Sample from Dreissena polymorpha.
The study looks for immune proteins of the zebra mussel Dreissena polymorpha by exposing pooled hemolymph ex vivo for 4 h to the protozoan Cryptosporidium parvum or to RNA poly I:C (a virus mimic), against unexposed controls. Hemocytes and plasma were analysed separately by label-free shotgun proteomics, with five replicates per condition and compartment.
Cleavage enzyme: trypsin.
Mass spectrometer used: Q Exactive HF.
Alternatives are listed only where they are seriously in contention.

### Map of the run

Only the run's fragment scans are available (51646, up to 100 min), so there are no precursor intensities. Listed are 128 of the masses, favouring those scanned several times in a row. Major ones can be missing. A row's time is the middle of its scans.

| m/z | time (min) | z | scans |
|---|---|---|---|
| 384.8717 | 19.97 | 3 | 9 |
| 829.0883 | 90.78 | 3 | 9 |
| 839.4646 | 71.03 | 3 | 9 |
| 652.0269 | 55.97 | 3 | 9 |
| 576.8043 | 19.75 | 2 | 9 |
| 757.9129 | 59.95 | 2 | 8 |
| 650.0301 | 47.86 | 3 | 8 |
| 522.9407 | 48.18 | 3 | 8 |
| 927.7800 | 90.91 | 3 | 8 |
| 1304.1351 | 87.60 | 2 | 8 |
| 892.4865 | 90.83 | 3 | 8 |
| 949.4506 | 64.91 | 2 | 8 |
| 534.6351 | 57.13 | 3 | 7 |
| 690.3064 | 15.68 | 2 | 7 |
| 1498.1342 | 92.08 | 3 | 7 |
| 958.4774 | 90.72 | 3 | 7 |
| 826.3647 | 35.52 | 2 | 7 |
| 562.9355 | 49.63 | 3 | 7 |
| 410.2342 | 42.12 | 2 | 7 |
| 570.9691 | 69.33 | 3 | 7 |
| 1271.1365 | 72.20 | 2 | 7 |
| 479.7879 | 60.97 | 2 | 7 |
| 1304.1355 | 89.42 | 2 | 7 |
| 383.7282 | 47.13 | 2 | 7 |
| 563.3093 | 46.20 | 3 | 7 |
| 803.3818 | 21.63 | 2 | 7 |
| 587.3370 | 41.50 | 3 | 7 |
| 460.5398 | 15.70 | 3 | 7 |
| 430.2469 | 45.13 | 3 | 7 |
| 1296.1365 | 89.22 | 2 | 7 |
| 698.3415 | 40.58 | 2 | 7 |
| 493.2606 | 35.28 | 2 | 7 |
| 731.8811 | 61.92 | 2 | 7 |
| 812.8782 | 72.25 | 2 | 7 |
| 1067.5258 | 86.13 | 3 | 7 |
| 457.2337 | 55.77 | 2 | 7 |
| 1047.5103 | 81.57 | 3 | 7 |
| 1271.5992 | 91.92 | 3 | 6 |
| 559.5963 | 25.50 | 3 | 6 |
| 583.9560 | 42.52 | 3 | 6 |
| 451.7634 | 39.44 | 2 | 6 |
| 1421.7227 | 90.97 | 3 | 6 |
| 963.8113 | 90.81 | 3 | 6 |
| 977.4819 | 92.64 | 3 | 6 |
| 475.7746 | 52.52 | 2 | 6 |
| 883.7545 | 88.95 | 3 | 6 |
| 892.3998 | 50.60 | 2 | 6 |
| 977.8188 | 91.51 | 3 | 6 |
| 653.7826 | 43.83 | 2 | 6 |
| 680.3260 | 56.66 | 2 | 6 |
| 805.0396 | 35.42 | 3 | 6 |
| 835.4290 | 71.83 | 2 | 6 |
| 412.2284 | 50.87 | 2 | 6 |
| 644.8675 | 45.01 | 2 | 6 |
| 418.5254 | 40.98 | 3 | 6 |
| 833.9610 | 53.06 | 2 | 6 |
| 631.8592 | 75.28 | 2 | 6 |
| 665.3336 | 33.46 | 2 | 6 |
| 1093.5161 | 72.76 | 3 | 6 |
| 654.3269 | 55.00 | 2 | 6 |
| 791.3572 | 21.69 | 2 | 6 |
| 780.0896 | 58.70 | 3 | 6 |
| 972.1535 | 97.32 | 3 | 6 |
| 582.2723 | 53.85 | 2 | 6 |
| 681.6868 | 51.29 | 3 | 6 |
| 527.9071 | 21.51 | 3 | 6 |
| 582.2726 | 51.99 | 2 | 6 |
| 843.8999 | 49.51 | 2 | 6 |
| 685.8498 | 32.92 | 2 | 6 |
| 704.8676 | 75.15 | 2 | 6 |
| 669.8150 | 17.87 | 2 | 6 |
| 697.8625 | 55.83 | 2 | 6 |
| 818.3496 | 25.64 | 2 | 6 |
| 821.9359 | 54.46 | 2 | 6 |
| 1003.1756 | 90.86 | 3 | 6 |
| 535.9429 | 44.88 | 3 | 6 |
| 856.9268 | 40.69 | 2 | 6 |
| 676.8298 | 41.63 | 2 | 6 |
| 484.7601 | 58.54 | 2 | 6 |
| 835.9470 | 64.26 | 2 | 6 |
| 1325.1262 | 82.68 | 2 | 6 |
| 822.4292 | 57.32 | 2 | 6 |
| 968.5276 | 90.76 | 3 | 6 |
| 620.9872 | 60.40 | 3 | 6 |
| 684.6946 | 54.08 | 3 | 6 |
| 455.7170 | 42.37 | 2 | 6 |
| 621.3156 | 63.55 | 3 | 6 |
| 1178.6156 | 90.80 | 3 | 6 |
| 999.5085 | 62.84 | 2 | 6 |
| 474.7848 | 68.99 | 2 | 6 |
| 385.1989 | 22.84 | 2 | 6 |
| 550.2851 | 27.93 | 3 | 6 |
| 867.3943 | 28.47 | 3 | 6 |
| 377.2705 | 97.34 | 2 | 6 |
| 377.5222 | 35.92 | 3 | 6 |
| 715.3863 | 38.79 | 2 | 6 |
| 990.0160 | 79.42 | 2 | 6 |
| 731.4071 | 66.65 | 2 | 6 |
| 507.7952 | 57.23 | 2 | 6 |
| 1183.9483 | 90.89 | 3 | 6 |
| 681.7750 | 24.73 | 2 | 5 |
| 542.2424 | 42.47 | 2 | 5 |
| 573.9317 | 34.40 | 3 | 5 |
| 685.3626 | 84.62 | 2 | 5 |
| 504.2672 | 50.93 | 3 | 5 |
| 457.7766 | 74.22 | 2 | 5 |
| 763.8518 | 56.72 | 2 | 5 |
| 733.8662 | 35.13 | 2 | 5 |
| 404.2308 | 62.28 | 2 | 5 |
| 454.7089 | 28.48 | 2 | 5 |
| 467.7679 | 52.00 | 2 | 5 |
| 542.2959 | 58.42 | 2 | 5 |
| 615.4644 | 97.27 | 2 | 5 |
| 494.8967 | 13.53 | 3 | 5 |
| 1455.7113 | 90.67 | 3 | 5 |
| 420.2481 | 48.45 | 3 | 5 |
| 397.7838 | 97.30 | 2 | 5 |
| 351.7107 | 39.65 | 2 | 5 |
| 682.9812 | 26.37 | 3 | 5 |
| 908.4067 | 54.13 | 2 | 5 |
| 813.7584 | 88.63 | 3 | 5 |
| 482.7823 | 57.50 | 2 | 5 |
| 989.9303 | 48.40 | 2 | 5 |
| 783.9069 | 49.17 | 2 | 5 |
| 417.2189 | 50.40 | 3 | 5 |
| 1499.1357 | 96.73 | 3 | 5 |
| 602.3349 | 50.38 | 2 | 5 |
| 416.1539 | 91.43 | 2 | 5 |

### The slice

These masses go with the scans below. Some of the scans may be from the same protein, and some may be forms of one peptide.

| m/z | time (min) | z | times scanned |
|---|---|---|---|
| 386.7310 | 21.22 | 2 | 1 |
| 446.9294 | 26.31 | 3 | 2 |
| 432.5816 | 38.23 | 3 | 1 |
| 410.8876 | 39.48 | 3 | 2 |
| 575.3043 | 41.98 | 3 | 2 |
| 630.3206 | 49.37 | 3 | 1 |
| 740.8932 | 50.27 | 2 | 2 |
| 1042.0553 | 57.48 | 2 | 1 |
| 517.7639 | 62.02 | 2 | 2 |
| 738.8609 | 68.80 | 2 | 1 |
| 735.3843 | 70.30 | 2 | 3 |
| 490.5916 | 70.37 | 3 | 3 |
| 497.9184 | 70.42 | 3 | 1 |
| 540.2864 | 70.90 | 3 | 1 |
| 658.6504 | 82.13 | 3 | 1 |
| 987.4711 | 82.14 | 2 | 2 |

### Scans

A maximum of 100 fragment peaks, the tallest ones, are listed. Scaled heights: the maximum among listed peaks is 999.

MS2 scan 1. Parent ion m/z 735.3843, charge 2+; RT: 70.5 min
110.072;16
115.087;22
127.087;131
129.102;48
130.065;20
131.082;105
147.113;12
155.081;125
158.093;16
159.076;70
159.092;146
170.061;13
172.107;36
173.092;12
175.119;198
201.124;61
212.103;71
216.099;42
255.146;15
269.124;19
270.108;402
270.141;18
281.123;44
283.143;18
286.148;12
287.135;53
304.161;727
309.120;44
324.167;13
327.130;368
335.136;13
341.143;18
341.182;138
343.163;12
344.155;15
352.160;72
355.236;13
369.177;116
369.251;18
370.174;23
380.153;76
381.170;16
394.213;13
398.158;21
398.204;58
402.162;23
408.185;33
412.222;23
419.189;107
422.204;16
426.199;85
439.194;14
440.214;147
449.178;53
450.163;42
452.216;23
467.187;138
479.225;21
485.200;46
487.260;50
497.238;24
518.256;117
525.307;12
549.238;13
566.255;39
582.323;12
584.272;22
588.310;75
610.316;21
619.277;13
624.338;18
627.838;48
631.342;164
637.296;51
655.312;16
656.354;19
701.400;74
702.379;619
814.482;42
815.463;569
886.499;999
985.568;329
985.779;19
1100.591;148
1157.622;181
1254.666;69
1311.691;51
First choice: SAGPGDVAIALVDER (99%)
From: Uncharacterized protein (DPMN_118122, A0A9D4JN80)
Fragment annotation:
127.087,internal GP-CO
131.082,a2
155.081,internal GP
158.093,y1-NH3
159.076,b2
175.119,y1
212.103,internal GPG
216.099,b3
270.108,internal PGD
283.143,internal AGPG
286.148,y2-H2O
287.135,y2-NH3
304.161,y2
327.130,internal GPGD
343.163,internal GDVA
352.160,b5-H2O
355.236,internal VAIA
369.177,internal PGDV
369.251,internal AIAL
370.174,b5
402.162,y3-NH3
419.189,y3
440.214,internal PGDVA
467.187,b6-H2O
485.200,b6
518.256,y4
566.255,b7-H2O
584.272,b7
627.838,y12^2
631.342,y5
637.296,b8-H2O
656.354,y13^2
702.379,y6
815.463,y7
886.499,y8
985.568,y9
1100.591,y10
1157.622,y11
1254.666,y12
1311.691,y13

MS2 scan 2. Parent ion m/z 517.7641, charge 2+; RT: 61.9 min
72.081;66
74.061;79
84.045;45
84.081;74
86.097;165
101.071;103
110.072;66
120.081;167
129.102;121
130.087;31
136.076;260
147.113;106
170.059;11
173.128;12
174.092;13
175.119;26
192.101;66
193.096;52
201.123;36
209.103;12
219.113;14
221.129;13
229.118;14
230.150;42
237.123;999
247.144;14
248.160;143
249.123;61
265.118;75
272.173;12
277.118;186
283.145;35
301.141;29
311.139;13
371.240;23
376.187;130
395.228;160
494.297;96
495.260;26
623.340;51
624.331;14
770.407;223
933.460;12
First choice: TYFEVFTK (99%)
From: Uncharacterized protein (DPMN_118122, A0A9D4JN80)
Fragment annotation:
72.081,imm(V)
74.061,a1
84.045,imm(E-H2O)
84.081,imm(K-NH3)
120.081,imm(F)
129.102,y1-H2O
130.087,y1-NH3
136.076,imm(Y)
147.113,y1
201.123,internal EV-CO
221.129,internal FT-CO
229.118,internal EV
230.150,y2-H2O
237.123,a2
247.144,internal VF
248.160,y2
249.123,internal FT
265.118,b2
277.118,internal FE
283.145,internal YF-CO
311.139,internal YF
376.187,internal FEV
395.228,y3
494.297,y4
623.340,y5
770.407,y6

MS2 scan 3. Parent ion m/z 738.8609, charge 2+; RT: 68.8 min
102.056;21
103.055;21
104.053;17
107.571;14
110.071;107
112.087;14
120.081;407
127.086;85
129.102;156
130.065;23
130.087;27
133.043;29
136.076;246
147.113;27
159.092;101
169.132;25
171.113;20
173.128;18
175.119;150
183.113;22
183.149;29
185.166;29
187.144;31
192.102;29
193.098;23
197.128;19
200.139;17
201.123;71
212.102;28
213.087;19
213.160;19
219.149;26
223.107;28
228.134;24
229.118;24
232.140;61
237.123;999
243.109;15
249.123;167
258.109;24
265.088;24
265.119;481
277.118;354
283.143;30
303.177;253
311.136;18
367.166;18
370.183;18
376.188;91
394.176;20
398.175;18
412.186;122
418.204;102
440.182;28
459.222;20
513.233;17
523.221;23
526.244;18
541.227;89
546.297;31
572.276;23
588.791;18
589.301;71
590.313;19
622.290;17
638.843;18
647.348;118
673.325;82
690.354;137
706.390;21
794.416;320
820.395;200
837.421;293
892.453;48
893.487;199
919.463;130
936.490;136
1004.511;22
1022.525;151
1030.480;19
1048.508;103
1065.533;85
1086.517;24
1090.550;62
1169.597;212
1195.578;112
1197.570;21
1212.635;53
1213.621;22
Against scan 2, this peptide measures about 442.19 Da heavier. Shared peaks include that scan's b2. Shifted by that mass: that scan's y1 to 589.301 (y5 here), y2 to 690.354 (y6 here), y3 to 837.421 (y7 here), y4 to 936.490 (y8 here), y5 to 1065.533 (y9 here).
First choice: TYFEVFTK[Carbamyl]DAGR (90%)
From: Uncharacterized protein (DPMN_118122, A0A9D4JN80)
Fragment annotation:
102.056,imm(E)
112.087,imm(R-NH3)
120.081,imm(F)
136.076,imm(Y)
175.119,y1
201.123,internal EV-CO
229.118,internal EV
232.140,y2
237.123,a2
249.123,internal FT
265.119,b2
277.118,internal FE
303.177,y3
376.188,internal FEV
394.176,b3-H2O
412.186,b3
418.204,y4
440.182,internal YFE
459.222,internal TK[Carbamyl]DA
513.233,a4
523.221,b4-H2O
541.227,b4
572.276,y5-NH3
589.301,y5
622.290,b5-H2O
673.325,y6-NH3
690.354,y6
820.395,y7-NH3
837.421,y7
919.463,y8-NH3
936.490,y8
1048.508,y9-NH3
1065.533,y9
1195.578,y10-NH3

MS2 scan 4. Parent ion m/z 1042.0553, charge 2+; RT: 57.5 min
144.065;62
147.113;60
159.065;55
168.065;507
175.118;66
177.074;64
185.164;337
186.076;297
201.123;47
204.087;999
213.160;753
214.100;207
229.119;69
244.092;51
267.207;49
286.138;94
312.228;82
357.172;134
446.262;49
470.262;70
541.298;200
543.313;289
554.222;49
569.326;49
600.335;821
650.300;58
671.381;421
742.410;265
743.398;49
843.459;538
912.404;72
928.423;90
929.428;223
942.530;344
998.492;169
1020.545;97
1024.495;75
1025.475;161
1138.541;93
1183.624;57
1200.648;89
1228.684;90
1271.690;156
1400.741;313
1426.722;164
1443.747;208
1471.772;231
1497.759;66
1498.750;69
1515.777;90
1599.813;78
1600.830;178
First choice: VLVEGAAGDASK[Carbamyl]VTAAGPGLEK (90%)
From: Uncharacterized protein (DPMN_118122, A0A9D4JN80)
Fragment annotation:
147.113,y1
185.164,a2
201.123,internal VT
213.160,b2
229.119,internal VE
244.092,internal AGD
286.138,internal VEG
312.228,b3
446.262,y4
543.313,y5
569.326,b6
600.335,y6
671.381,y7
742.410,y8
843.459,y9
942.530,y10
1183.624,y12-NH3
1200.648,y12
1271.690,y13
1426.722,y15-NH3
1443.747,y15
1497.759,y16-NH3
1498.750,y16-NH3+i

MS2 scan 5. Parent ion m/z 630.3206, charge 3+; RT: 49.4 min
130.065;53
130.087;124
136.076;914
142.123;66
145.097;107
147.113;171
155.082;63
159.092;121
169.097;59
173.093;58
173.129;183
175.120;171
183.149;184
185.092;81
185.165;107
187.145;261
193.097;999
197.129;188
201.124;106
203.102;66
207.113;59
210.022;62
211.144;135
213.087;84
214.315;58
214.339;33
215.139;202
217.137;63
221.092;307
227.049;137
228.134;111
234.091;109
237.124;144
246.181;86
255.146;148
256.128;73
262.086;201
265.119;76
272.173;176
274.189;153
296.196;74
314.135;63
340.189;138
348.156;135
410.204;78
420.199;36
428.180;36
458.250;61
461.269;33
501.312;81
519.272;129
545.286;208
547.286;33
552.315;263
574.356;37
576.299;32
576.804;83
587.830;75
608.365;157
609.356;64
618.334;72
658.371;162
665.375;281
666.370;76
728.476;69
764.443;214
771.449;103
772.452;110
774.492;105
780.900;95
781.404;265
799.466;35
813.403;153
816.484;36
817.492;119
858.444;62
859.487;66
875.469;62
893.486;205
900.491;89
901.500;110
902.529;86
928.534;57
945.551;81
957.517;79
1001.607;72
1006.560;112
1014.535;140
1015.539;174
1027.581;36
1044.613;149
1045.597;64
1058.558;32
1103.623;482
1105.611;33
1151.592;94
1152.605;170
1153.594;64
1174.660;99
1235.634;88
First choice: GYETTYAPLEVGPHQVK (99%)
From: Uncharacterized protein (DPMN_118122, A0A9D4JN80)
Fragment annotation:
130.087,y1-NH3
136.076,imm(Y)
147.113,y1
193.097,a2
221.092,b2
246.181,y2
340.189,internal PLE
420.199,internal GPHQ
552.315,y10^2
587.830,y11^2
665.375,y6
764.443,y7
875.469,y8-H2O
893.486,y8
1103.623,y10
1174.660,y11
Probable second peptide in the scan: TC[Carbamidomethyl]PGTAM[Oxidation]HNEIISWPR (3+), giving y1 175.120, b2 262.086, y2 272.173, y3 458.250, y4 545.286, y5 658.371, y6 771.449, y7 900.491, y8 1014.535, y9 1151.592

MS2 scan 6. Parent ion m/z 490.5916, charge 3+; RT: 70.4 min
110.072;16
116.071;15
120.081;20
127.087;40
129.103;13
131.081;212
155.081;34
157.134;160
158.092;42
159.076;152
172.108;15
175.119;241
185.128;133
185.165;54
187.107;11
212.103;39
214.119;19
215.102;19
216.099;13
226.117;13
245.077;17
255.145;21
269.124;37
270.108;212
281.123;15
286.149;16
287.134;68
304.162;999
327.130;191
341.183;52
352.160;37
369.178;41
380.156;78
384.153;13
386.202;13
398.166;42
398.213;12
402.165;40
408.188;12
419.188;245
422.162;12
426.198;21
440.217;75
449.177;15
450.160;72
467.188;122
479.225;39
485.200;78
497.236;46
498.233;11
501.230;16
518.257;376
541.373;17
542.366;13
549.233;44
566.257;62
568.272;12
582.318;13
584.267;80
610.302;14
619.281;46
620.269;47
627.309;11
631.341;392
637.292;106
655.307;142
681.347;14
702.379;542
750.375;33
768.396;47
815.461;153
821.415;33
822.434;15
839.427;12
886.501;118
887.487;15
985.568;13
The same neutral mass as scan 1, in a different charge state and at about the same time. Shared peaks include that scan's y2, y3, y4, y5, y6, y7, y8 and y9.
First choice: SAGPGDVAIALVDER (99%)
From: Uncharacterized protein (DPMN_118122, A0A9D4JN80)
Fragment annotation:
127.087,internal GP-CO
131.081,a2
155.081,internal GP
157.134,internal AI-CO
158.092,y1-NH3
159.076,b2
175.119,y1
185.128,internal AI
187.107,internal DV-CO
212.103,internal GPG
215.102,internal DV
216.099,b3
226.117,internal AGP
245.077,internal DE
270.108,internal PGD
286.149,y2-H2O
287.134,y2-NH3
304.162,y2
327.130,internal GPGD
352.160,b5-H2O
369.178,internal PGDV
402.165,y3-NH3
419.188,y3
440.217,internal PGDVA
467.188,b6-H2O
485.200,b6
501.230,y4-NH3
518.257,y4
566.257,b7-H2O
584.267,b7
627.309,a8
631.341,y5
637.292,b8-H2O
655.307,b8
702.379,y6
750.375,b9-H2O
768.396,b9
815.461,y7
821.415,b10-H2O
839.427,b10
886.501,y8
985.568,y9

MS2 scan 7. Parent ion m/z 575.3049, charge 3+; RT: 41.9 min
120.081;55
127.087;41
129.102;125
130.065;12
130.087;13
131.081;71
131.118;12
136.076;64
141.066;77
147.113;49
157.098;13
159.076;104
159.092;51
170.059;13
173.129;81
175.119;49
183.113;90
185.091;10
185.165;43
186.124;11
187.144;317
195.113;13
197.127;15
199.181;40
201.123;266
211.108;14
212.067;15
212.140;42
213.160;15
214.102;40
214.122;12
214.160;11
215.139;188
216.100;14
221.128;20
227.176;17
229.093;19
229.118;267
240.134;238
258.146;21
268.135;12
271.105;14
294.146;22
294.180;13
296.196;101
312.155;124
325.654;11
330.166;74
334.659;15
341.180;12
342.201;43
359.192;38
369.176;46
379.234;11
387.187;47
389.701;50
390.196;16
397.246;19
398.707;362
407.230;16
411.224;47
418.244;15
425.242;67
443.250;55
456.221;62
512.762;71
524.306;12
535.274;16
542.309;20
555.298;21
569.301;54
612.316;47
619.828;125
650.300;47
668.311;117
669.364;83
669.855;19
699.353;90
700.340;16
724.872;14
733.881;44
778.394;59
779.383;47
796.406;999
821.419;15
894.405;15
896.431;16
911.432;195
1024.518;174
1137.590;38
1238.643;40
First choice: GTVEVTILDPSGHRDK (99%)
From: Uncharacterized protein (DPMN_118122, A0A9D4JN80)
Fragment annotation:
129.102,y1-H2O
130.087,y1-NH3
131.081,a2
141.066,b2-H2O
147.113,y1
157.098,internal PS-CO
159.076,b2
173.129,internal TV-CO
183.113,internal TV-H2O
185.091,internal PS
187.144,internal TI-CO
197.127,internal TI-H2O
199.181,internal IL-CO
201.123,internal TV
211.108,internal VE-H2O
215.139,internal TI
227.176,internal IL
229.118,internal VE
240.134,b3-H2O
258.146,b3
312.155,internal TVE-H2O
330.166,internal TVE
341.180,y6-H2O^2
342.201,internal ILD
359.192,a4
369.176,b4-H2O
387.187,b4
389.701,y7-H2O^2
390.196,y7-NH3^2
398.707,y7^2
418.244,y3
443.250,internal EVTI
456.221,y8^2
512.762,y9^2
535.274,internal PSGHR
555.298,y4
569.301,y10^2
612.316,y5
619.828,y11^2
650.300,internal PSGHRD
669.364,y12^2
699.353,y6
724.872,y13-H2O^2
733.881,y13^2
778.394,y7-H2O
779.383,y7-NH3
796.406,y7
894.405,y8-NH3
911.432,y8
1024.518,y9
1137.590,y10
1238.643,y11

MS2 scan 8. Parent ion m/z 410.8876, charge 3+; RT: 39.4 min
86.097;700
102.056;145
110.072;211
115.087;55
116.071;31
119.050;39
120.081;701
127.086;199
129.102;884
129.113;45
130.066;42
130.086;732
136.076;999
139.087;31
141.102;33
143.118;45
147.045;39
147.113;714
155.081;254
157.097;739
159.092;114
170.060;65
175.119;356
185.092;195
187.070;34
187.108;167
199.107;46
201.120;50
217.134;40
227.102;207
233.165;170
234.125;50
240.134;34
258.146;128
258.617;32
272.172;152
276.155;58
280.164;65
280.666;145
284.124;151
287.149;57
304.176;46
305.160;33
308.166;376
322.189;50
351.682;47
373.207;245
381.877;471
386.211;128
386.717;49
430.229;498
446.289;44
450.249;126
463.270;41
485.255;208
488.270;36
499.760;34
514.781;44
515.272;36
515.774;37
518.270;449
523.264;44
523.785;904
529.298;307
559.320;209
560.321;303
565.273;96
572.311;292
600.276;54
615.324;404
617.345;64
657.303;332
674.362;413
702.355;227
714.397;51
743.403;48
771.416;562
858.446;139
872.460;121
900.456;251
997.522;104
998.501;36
First choice: SPFRVDVGPEK (99%)
From: Uncharacterized protein (DPMN_118122, A0A9D4JN80)
Fragment annotation:
102.056,imm(E)
120.081,imm(F)
129.102,y1-H2O
129.113,imm(R)
130.066,y2-NH3^2
130.086,y1-NH3
147.113,y1
157.097,a2
185.092,b2
187.108,y3^2
258.146,y2-H2O
276.155,y2
284.124,internal GPE
351.682,b6^2
373.207,y3
381.877,y10^3
430.229,y4
450.249,y8^2
514.781,y9-H2O^2
515.272,y9-NH3^2
515.774,y9-NH3^2+i
518.270,internal FRVD
523.785,y9^2
529.298,y5
572.311,y10^2
615.324,internal PFRVD
674.362,a6
702.355,b6
714.397,internal PFRVDV
858.446,b8

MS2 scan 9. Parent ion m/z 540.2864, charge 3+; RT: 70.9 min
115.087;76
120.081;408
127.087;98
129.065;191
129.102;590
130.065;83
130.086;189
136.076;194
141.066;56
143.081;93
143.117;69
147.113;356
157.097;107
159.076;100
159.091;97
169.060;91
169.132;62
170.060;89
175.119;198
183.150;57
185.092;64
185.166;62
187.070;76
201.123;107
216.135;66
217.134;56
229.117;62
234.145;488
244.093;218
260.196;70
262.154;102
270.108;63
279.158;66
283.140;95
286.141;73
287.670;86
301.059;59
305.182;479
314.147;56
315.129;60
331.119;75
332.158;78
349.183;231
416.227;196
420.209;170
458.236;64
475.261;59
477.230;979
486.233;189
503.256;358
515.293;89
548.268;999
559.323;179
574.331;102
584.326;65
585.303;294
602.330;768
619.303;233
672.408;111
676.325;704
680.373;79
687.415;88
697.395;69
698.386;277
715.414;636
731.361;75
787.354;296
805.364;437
First choice: SPFK[Carbamyl]VLVEGAAGDASK (85%); something unlisted (15%)
From: Uncharacterized protein (DPMN_118122, A0A9D4JN80)
Fragment annotation:
115.087,internal AA-CO
120.081,imm(F)
129.065,internal GA
129.102,y1-H2O
130.086,y1-NH3
141.066,internal AS-H2O
143.081,internal AA
147.113,y1
157.097,a2
159.076,internal AS
169.060,internal EG-H2O
185.092,b2
187.070,internal EG
201.123,internal VE-CO
216.135,y2-H2O
229.117,internal VE
234.145,y2
244.093,internal AGD
286.141,internal VEG
305.182,y3
314.147,b3-H2O
315.129,internal AAGD
332.158,b3
416.227,internal PFK[Carbamyl]
420.209,y4
477.230,y5
486.233,b4-NH3
503.256,b4
548.268,y6
574.331,a5
585.303,b5-NH3
602.330,b5
619.303,y7
676.325,y8
687.415,a6
698.386,b6-NH3
715.414,b6
787.354,y9-H2O
805.364,y9

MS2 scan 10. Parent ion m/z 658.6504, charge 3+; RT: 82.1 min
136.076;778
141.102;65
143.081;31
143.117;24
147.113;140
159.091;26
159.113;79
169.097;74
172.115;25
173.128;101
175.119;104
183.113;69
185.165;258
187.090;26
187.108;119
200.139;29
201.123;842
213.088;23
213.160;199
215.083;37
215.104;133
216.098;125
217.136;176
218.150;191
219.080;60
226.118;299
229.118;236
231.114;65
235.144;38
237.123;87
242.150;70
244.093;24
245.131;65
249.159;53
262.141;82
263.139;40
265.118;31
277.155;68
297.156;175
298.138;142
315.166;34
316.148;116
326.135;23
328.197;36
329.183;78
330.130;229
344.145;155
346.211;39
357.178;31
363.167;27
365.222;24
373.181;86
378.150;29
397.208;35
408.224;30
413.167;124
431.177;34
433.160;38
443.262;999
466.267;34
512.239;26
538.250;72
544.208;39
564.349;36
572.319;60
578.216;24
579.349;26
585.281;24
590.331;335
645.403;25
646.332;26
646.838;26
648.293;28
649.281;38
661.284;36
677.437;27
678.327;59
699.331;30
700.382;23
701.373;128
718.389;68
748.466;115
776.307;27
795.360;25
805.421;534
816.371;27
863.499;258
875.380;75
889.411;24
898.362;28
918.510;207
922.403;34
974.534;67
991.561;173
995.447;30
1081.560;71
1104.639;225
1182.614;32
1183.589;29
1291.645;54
First choice: VDDLSMMTYLSQFPQAK (99%)
From: Uncharacterized protein (DPMN_118122, A0A9D4JN80)
Fragment annotation:
136.076,imm(Y)
147.113,y1
187.108,a2
200.139,y2-H2O
201.123,y2-NH3
215.104,b2
216.098,internal SQ
218.150,y2
219.080,internal SM
226.118,internal PQ
229.118,internal DL
237.123,internal TY-CO
245.131,internal FP
249.159,internal YL-CO
265.118,internal TY
277.155,internal YL
297.156,internal PQA
298.138,internal DLS-H2O
316.148,internal DLS
328.197,y3-H2O
329.183,y3-NH3
330.130,b3
344.145,internal DDL
346.211,y3
363.167,internal SQF
431.177,internal DDLS
443.262,y4
512.239,b5-H2O
590.331,y5
661.284,b6
718.389,y6
805.421,y7
918.510,y8
1081.560,y9
1182.614,y10

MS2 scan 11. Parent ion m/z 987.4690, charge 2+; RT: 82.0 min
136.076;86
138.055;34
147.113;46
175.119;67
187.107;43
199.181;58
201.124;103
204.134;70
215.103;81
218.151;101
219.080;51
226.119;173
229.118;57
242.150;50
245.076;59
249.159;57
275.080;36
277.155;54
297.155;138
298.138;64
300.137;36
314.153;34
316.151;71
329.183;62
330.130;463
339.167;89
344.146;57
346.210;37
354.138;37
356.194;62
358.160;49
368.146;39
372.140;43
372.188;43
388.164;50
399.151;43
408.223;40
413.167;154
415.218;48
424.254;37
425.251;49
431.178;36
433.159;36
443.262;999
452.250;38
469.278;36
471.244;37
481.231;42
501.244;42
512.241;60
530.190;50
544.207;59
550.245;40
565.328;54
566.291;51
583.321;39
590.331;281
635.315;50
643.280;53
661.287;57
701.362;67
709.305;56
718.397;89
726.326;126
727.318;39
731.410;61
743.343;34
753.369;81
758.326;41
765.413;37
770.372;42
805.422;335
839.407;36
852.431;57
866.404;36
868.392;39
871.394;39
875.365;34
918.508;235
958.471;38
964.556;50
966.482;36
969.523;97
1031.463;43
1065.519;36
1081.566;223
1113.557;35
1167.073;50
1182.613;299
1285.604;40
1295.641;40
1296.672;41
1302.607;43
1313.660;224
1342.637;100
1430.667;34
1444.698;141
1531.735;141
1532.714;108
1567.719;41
The same neutral mass as scan 10, at another charge and at about the same time. Recurring here: scan 10's y3, y4, y5, y6, y7, y8, y9 and y10.
First choice: VDDLSMMTYLSQFPQAK (99%)
From: Uncharacterized protein (DPMN_118122, A0A9D4JN80)
Fragment annotation:
136.076,imm(Y)
147.113,y1
187.107,a2
201.124,y2-NH3
215.103,b2
218.151,y2
219.080,internal SM
226.119,internal PQ
229.118,internal DL
249.159,internal YL-CO
277.155,internal YL
297.155,internal PQA
298.138,internal DLS-H2O
316.151,internal DLS
329.183,y3-NH3
330.130,b3
344.146,internal DDL
346.210,y3
425.251,y4-H2O
431.178,internal DDLS
443.262,y4
501.244,internal QFPQ
512.241,b5-H2O
590.331,y5
643.280,b6-H2O
661.287,b6
701.362,y6-NH3
718.397,y6
805.422,y7
875.365,b8-H2O
918.508,y8
1081.566,y9
1182.613,y10
1295.641,y11-H2O
1313.660,y11
1444.698,y12
1531.735,y13

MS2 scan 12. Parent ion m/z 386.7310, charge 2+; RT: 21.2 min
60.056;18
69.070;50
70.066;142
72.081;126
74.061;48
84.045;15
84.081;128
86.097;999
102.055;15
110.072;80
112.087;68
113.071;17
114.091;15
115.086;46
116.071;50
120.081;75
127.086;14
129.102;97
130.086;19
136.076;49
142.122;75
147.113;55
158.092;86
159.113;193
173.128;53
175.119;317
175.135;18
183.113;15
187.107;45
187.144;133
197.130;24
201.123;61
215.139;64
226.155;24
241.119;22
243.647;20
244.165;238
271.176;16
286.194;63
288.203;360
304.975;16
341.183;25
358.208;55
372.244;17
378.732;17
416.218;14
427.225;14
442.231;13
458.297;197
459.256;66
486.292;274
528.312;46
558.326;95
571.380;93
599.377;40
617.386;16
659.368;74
First choice: ITVTNPK (99%)
From: Uncharacterized protein (DPMN_118122, A0A9D4JN80)
Fragment annotation:
70.066,imm(P)
72.081,imm(V)
74.061,imm(T)
84.081,imm(K-NH3)
86.097,imm(L/I)
129.102,y1-H2O
130.086,y1-NH3
147.113,y1
173.128,internal TV-CO
183.113,internal TV-H2O
187.144,a2
197.130,b2-H2O
201.123,internal TV
215.139,b2
226.155,y2-H2O
244.165,y2
341.183,y3-NH3
358.208,y3
442.231,y4-NH3
459.256,y4
558.326,y5
659.368,y6

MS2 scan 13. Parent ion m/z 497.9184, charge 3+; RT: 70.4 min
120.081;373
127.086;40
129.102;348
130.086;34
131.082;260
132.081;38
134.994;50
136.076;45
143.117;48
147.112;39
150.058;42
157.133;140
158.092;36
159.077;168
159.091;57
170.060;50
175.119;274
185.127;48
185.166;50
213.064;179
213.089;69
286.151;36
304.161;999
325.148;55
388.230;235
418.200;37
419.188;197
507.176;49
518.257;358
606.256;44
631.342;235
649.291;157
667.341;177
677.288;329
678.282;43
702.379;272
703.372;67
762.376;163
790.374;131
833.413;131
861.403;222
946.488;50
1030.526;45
Relative to scan 1, the neutral mass is about 21.98 Da heavier. The peaks in common include scan 1's b2, y1, y2, y3, y4, y5 and y6. Moved by the same mass, divided by the ion's charge: that scan's b6 to 507.176, b7 to 606.256, y13^2 to 667.341.
First choice: SAGPGDVAIALVDER + a sodium ion in place of a proton (+21.982 Da) (site open) (90%)
From: Uncharacterized protein (DPMN_118122, A0A9D4JN80)
Fragment annotation:
131.082,a2
157.133,internal AI-CO
158.092,y1-NH3
159.077,b2
175.119,y1
185.127,internal AI
286.151,y2-H2O
304.161,y2
419.188,y3
507.176,b6
518.257,y4
606.256,b7
631.342,y5
649.291,a8
667.341,y13^2
677.288,b8
702.379,y6
762.376,a9
790.374,b9
833.413,a10
861.403,b10

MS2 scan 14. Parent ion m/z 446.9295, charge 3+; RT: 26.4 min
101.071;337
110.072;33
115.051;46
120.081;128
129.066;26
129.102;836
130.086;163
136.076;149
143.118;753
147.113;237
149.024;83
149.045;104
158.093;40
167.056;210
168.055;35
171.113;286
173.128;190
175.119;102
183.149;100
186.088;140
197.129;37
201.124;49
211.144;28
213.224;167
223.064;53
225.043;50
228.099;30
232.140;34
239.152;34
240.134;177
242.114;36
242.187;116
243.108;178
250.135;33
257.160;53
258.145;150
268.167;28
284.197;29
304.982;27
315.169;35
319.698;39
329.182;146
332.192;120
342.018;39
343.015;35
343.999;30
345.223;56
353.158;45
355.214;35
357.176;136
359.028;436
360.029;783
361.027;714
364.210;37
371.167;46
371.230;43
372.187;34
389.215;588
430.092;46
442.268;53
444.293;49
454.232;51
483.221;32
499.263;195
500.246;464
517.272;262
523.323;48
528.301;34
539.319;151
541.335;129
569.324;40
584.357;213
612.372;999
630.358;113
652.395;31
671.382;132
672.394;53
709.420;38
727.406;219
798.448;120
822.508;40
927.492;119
First choice: KELLQPLVNER (99%)
From: Mab-21-like HhH/H2TH-like domain-containing protein (DPMN_143276, A0A9D4GFY5)
Fragment annotation:
101.071,imm(Q)
158.093,y1-NH3
175.119,y1
240.134,b2-H2O
250.135,y4-H2O^2
258.145,b2
355.214,b6^2
364.210,y6^2
371.230,b3
499.263,y4-H2O
500.246,y4-NH3
517.272,y4
612.372,b5
630.358,y5
709.420,b6
727.406,y6
822.508,b7

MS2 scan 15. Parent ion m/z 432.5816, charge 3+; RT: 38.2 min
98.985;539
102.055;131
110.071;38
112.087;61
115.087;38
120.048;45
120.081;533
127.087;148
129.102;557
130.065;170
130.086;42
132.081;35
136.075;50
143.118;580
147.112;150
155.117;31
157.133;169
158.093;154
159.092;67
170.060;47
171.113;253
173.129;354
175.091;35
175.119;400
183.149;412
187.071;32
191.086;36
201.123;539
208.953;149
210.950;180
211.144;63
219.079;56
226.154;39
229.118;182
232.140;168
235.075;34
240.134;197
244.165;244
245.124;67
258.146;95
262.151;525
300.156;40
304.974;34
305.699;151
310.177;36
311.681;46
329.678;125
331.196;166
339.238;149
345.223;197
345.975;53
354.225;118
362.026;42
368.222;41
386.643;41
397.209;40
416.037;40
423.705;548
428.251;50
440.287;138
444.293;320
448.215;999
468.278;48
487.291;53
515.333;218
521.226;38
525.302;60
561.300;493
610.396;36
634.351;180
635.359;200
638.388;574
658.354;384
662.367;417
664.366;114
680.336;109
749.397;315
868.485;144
First choice: GLEKPIPLGESR (99%)
From: Uncharacterized protein (DPMN_118122, A0A9D4JN80)
Fragment annotation:
102.055,imm(E)
112.087,imm(R-NH3)
143.118,a2
158.093,y1-NH3
171.113,b2
175.119,y1
245.124,y2-NH3
262.151,y2
300.156,b3
329.678,y6^2
339.238,internal KPI
368.222,b7^2
397.209,internal PLGE
428.251,b4
448.215,y4
525.302,b5
561.300,y5
610.396,a6
638.388,b6
658.354,y6
868.485,y8

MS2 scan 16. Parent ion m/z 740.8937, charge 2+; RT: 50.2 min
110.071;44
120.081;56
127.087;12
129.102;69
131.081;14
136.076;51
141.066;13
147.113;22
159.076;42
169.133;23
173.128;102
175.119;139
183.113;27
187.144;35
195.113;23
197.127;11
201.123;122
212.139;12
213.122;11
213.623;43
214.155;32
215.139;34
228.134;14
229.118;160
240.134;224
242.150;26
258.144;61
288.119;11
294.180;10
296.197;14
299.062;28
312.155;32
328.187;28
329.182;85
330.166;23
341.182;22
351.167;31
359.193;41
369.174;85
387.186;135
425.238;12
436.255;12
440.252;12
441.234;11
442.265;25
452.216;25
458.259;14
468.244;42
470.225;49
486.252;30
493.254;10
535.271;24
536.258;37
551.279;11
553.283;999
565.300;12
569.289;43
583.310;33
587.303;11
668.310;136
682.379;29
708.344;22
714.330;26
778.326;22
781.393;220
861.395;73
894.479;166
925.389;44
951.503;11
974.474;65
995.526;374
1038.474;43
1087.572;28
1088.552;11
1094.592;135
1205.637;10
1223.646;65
Against scan 7, the neutral mass is about 243.12 Da lighter. Recurring here: that scan's b2, b3 and b4. Shifted by that mass: scan 7's y3 to 175.119 (y1 here), y7 to 553.283 (y5 here), y8 to 668.310 (y6 here), y9 to 781.393 (y7 here), y10 to 894.479 (y8 here).
First choice: GTVEVTILDPSGHR (99%)
From: Uncharacterized protein (DPMN_118122, A0A9D4JN80)
Fragment annotation:
110.071,imm(H)
131.081,a2
141.066,b2-H2O
159.076,b2
173.128,internal TV-CO
175.119,y1
183.113,internal TV-H2O
187.144,internal TI-CO
197.127,internal TI-H2O
201.123,internal TV
215.139,internal TI
229.118,internal VE
240.134,b3-H2O
258.144,b3
312.155,internal TVE-H2O
328.187,internal VEV
330.166,internal TVE
359.193,a4
369.174,b4-H2O
387.186,b4
458.259,a5
468.244,b5-H2O
486.252,b5
535.271,y5-H2O
536.258,y5-NH3
553.283,y5
569.289,b6-H2O
587.303,b6
668.310,y6
682.379,b7-H2O
781.393,y7
894.479,y8
995.526,y9
1094.592,y10
1223.646,y11

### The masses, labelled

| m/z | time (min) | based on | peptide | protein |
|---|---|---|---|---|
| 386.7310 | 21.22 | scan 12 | ITVTNPK | Uncharacterized protein (A0A9D4JN80) |
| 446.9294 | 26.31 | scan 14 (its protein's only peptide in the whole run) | KELLQPLVNER | Mab-21-like HhH/H2TH-like domain-containing protein (A0A9D4GFY5) (rests on one peptide) |
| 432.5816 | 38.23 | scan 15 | GLEKPIPLGESR | Uncharacterized protein (A0A9D4JN80) |
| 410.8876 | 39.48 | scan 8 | SPFRVDVGPEK | Uncharacterized protein (A0A9D4JN80) |
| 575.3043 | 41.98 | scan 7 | GTVEVTILDPSGHRDK | Uncharacterized protein (A0A9D4JN80) |
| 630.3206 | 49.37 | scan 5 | GYETTYAPLEVGPHQVK | Uncharacterized protein (A0A9D4JN80) |
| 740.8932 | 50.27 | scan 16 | GTVEVTILDPSGHR | Uncharacterized protein (A0A9D4JN80) |
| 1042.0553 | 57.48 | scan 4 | VLVEGAAGDASK[Carbamyl]VTAAGPGLEK | Uncharacterized protein (A0A9D4JN80) |
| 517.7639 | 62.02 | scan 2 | TYFEVFTK | Uncharacterized protein (A0A9D4JN80) |
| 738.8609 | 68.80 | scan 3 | TYFEVFTK[Carbamyl]DAGR | Uncharacterized protein (A0A9D4JN80) |
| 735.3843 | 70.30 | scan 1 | SAGPGDVAIALVDER | Uncharacterized protein (A0A9D4JN80) |
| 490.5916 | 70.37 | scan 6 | SAGPGDVAIALVDER | Uncharacterized protein (A0A9D4JN80) |
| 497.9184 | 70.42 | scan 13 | SAGPGDVAIALVDER with a sodium ion in place of a proton (+21.982 Da) (unlocalised) | Uncharacterized protein (A0A9D4JN80) |
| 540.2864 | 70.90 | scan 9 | SPFK[Carbamyl]VLVEGAAGDASK | Uncharacterized protein (A0A9D4JN80) |
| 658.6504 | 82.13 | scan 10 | VDDLSMMTYLSQFPQAK | Uncharacterized protein (A0A9D4JN80) |
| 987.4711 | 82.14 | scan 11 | VDDLSMMTYLSQFPQAK | Uncharacterized protein (A0A9D4JN80) |

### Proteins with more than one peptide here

- Scans 1, 2, 3, 4, 5, 6, 7, 8, 9, 10, 11, 12, 13, 15 and 16: 12 peptides of Uncharacterized protein (DPMN_118122, A0A9D4JN80). These scans cover residues 25-41, 141-166, 175-202, 341-351, 572-586, 1158-1169, 1379-1385 and 1493-1509 of its 3838 residues.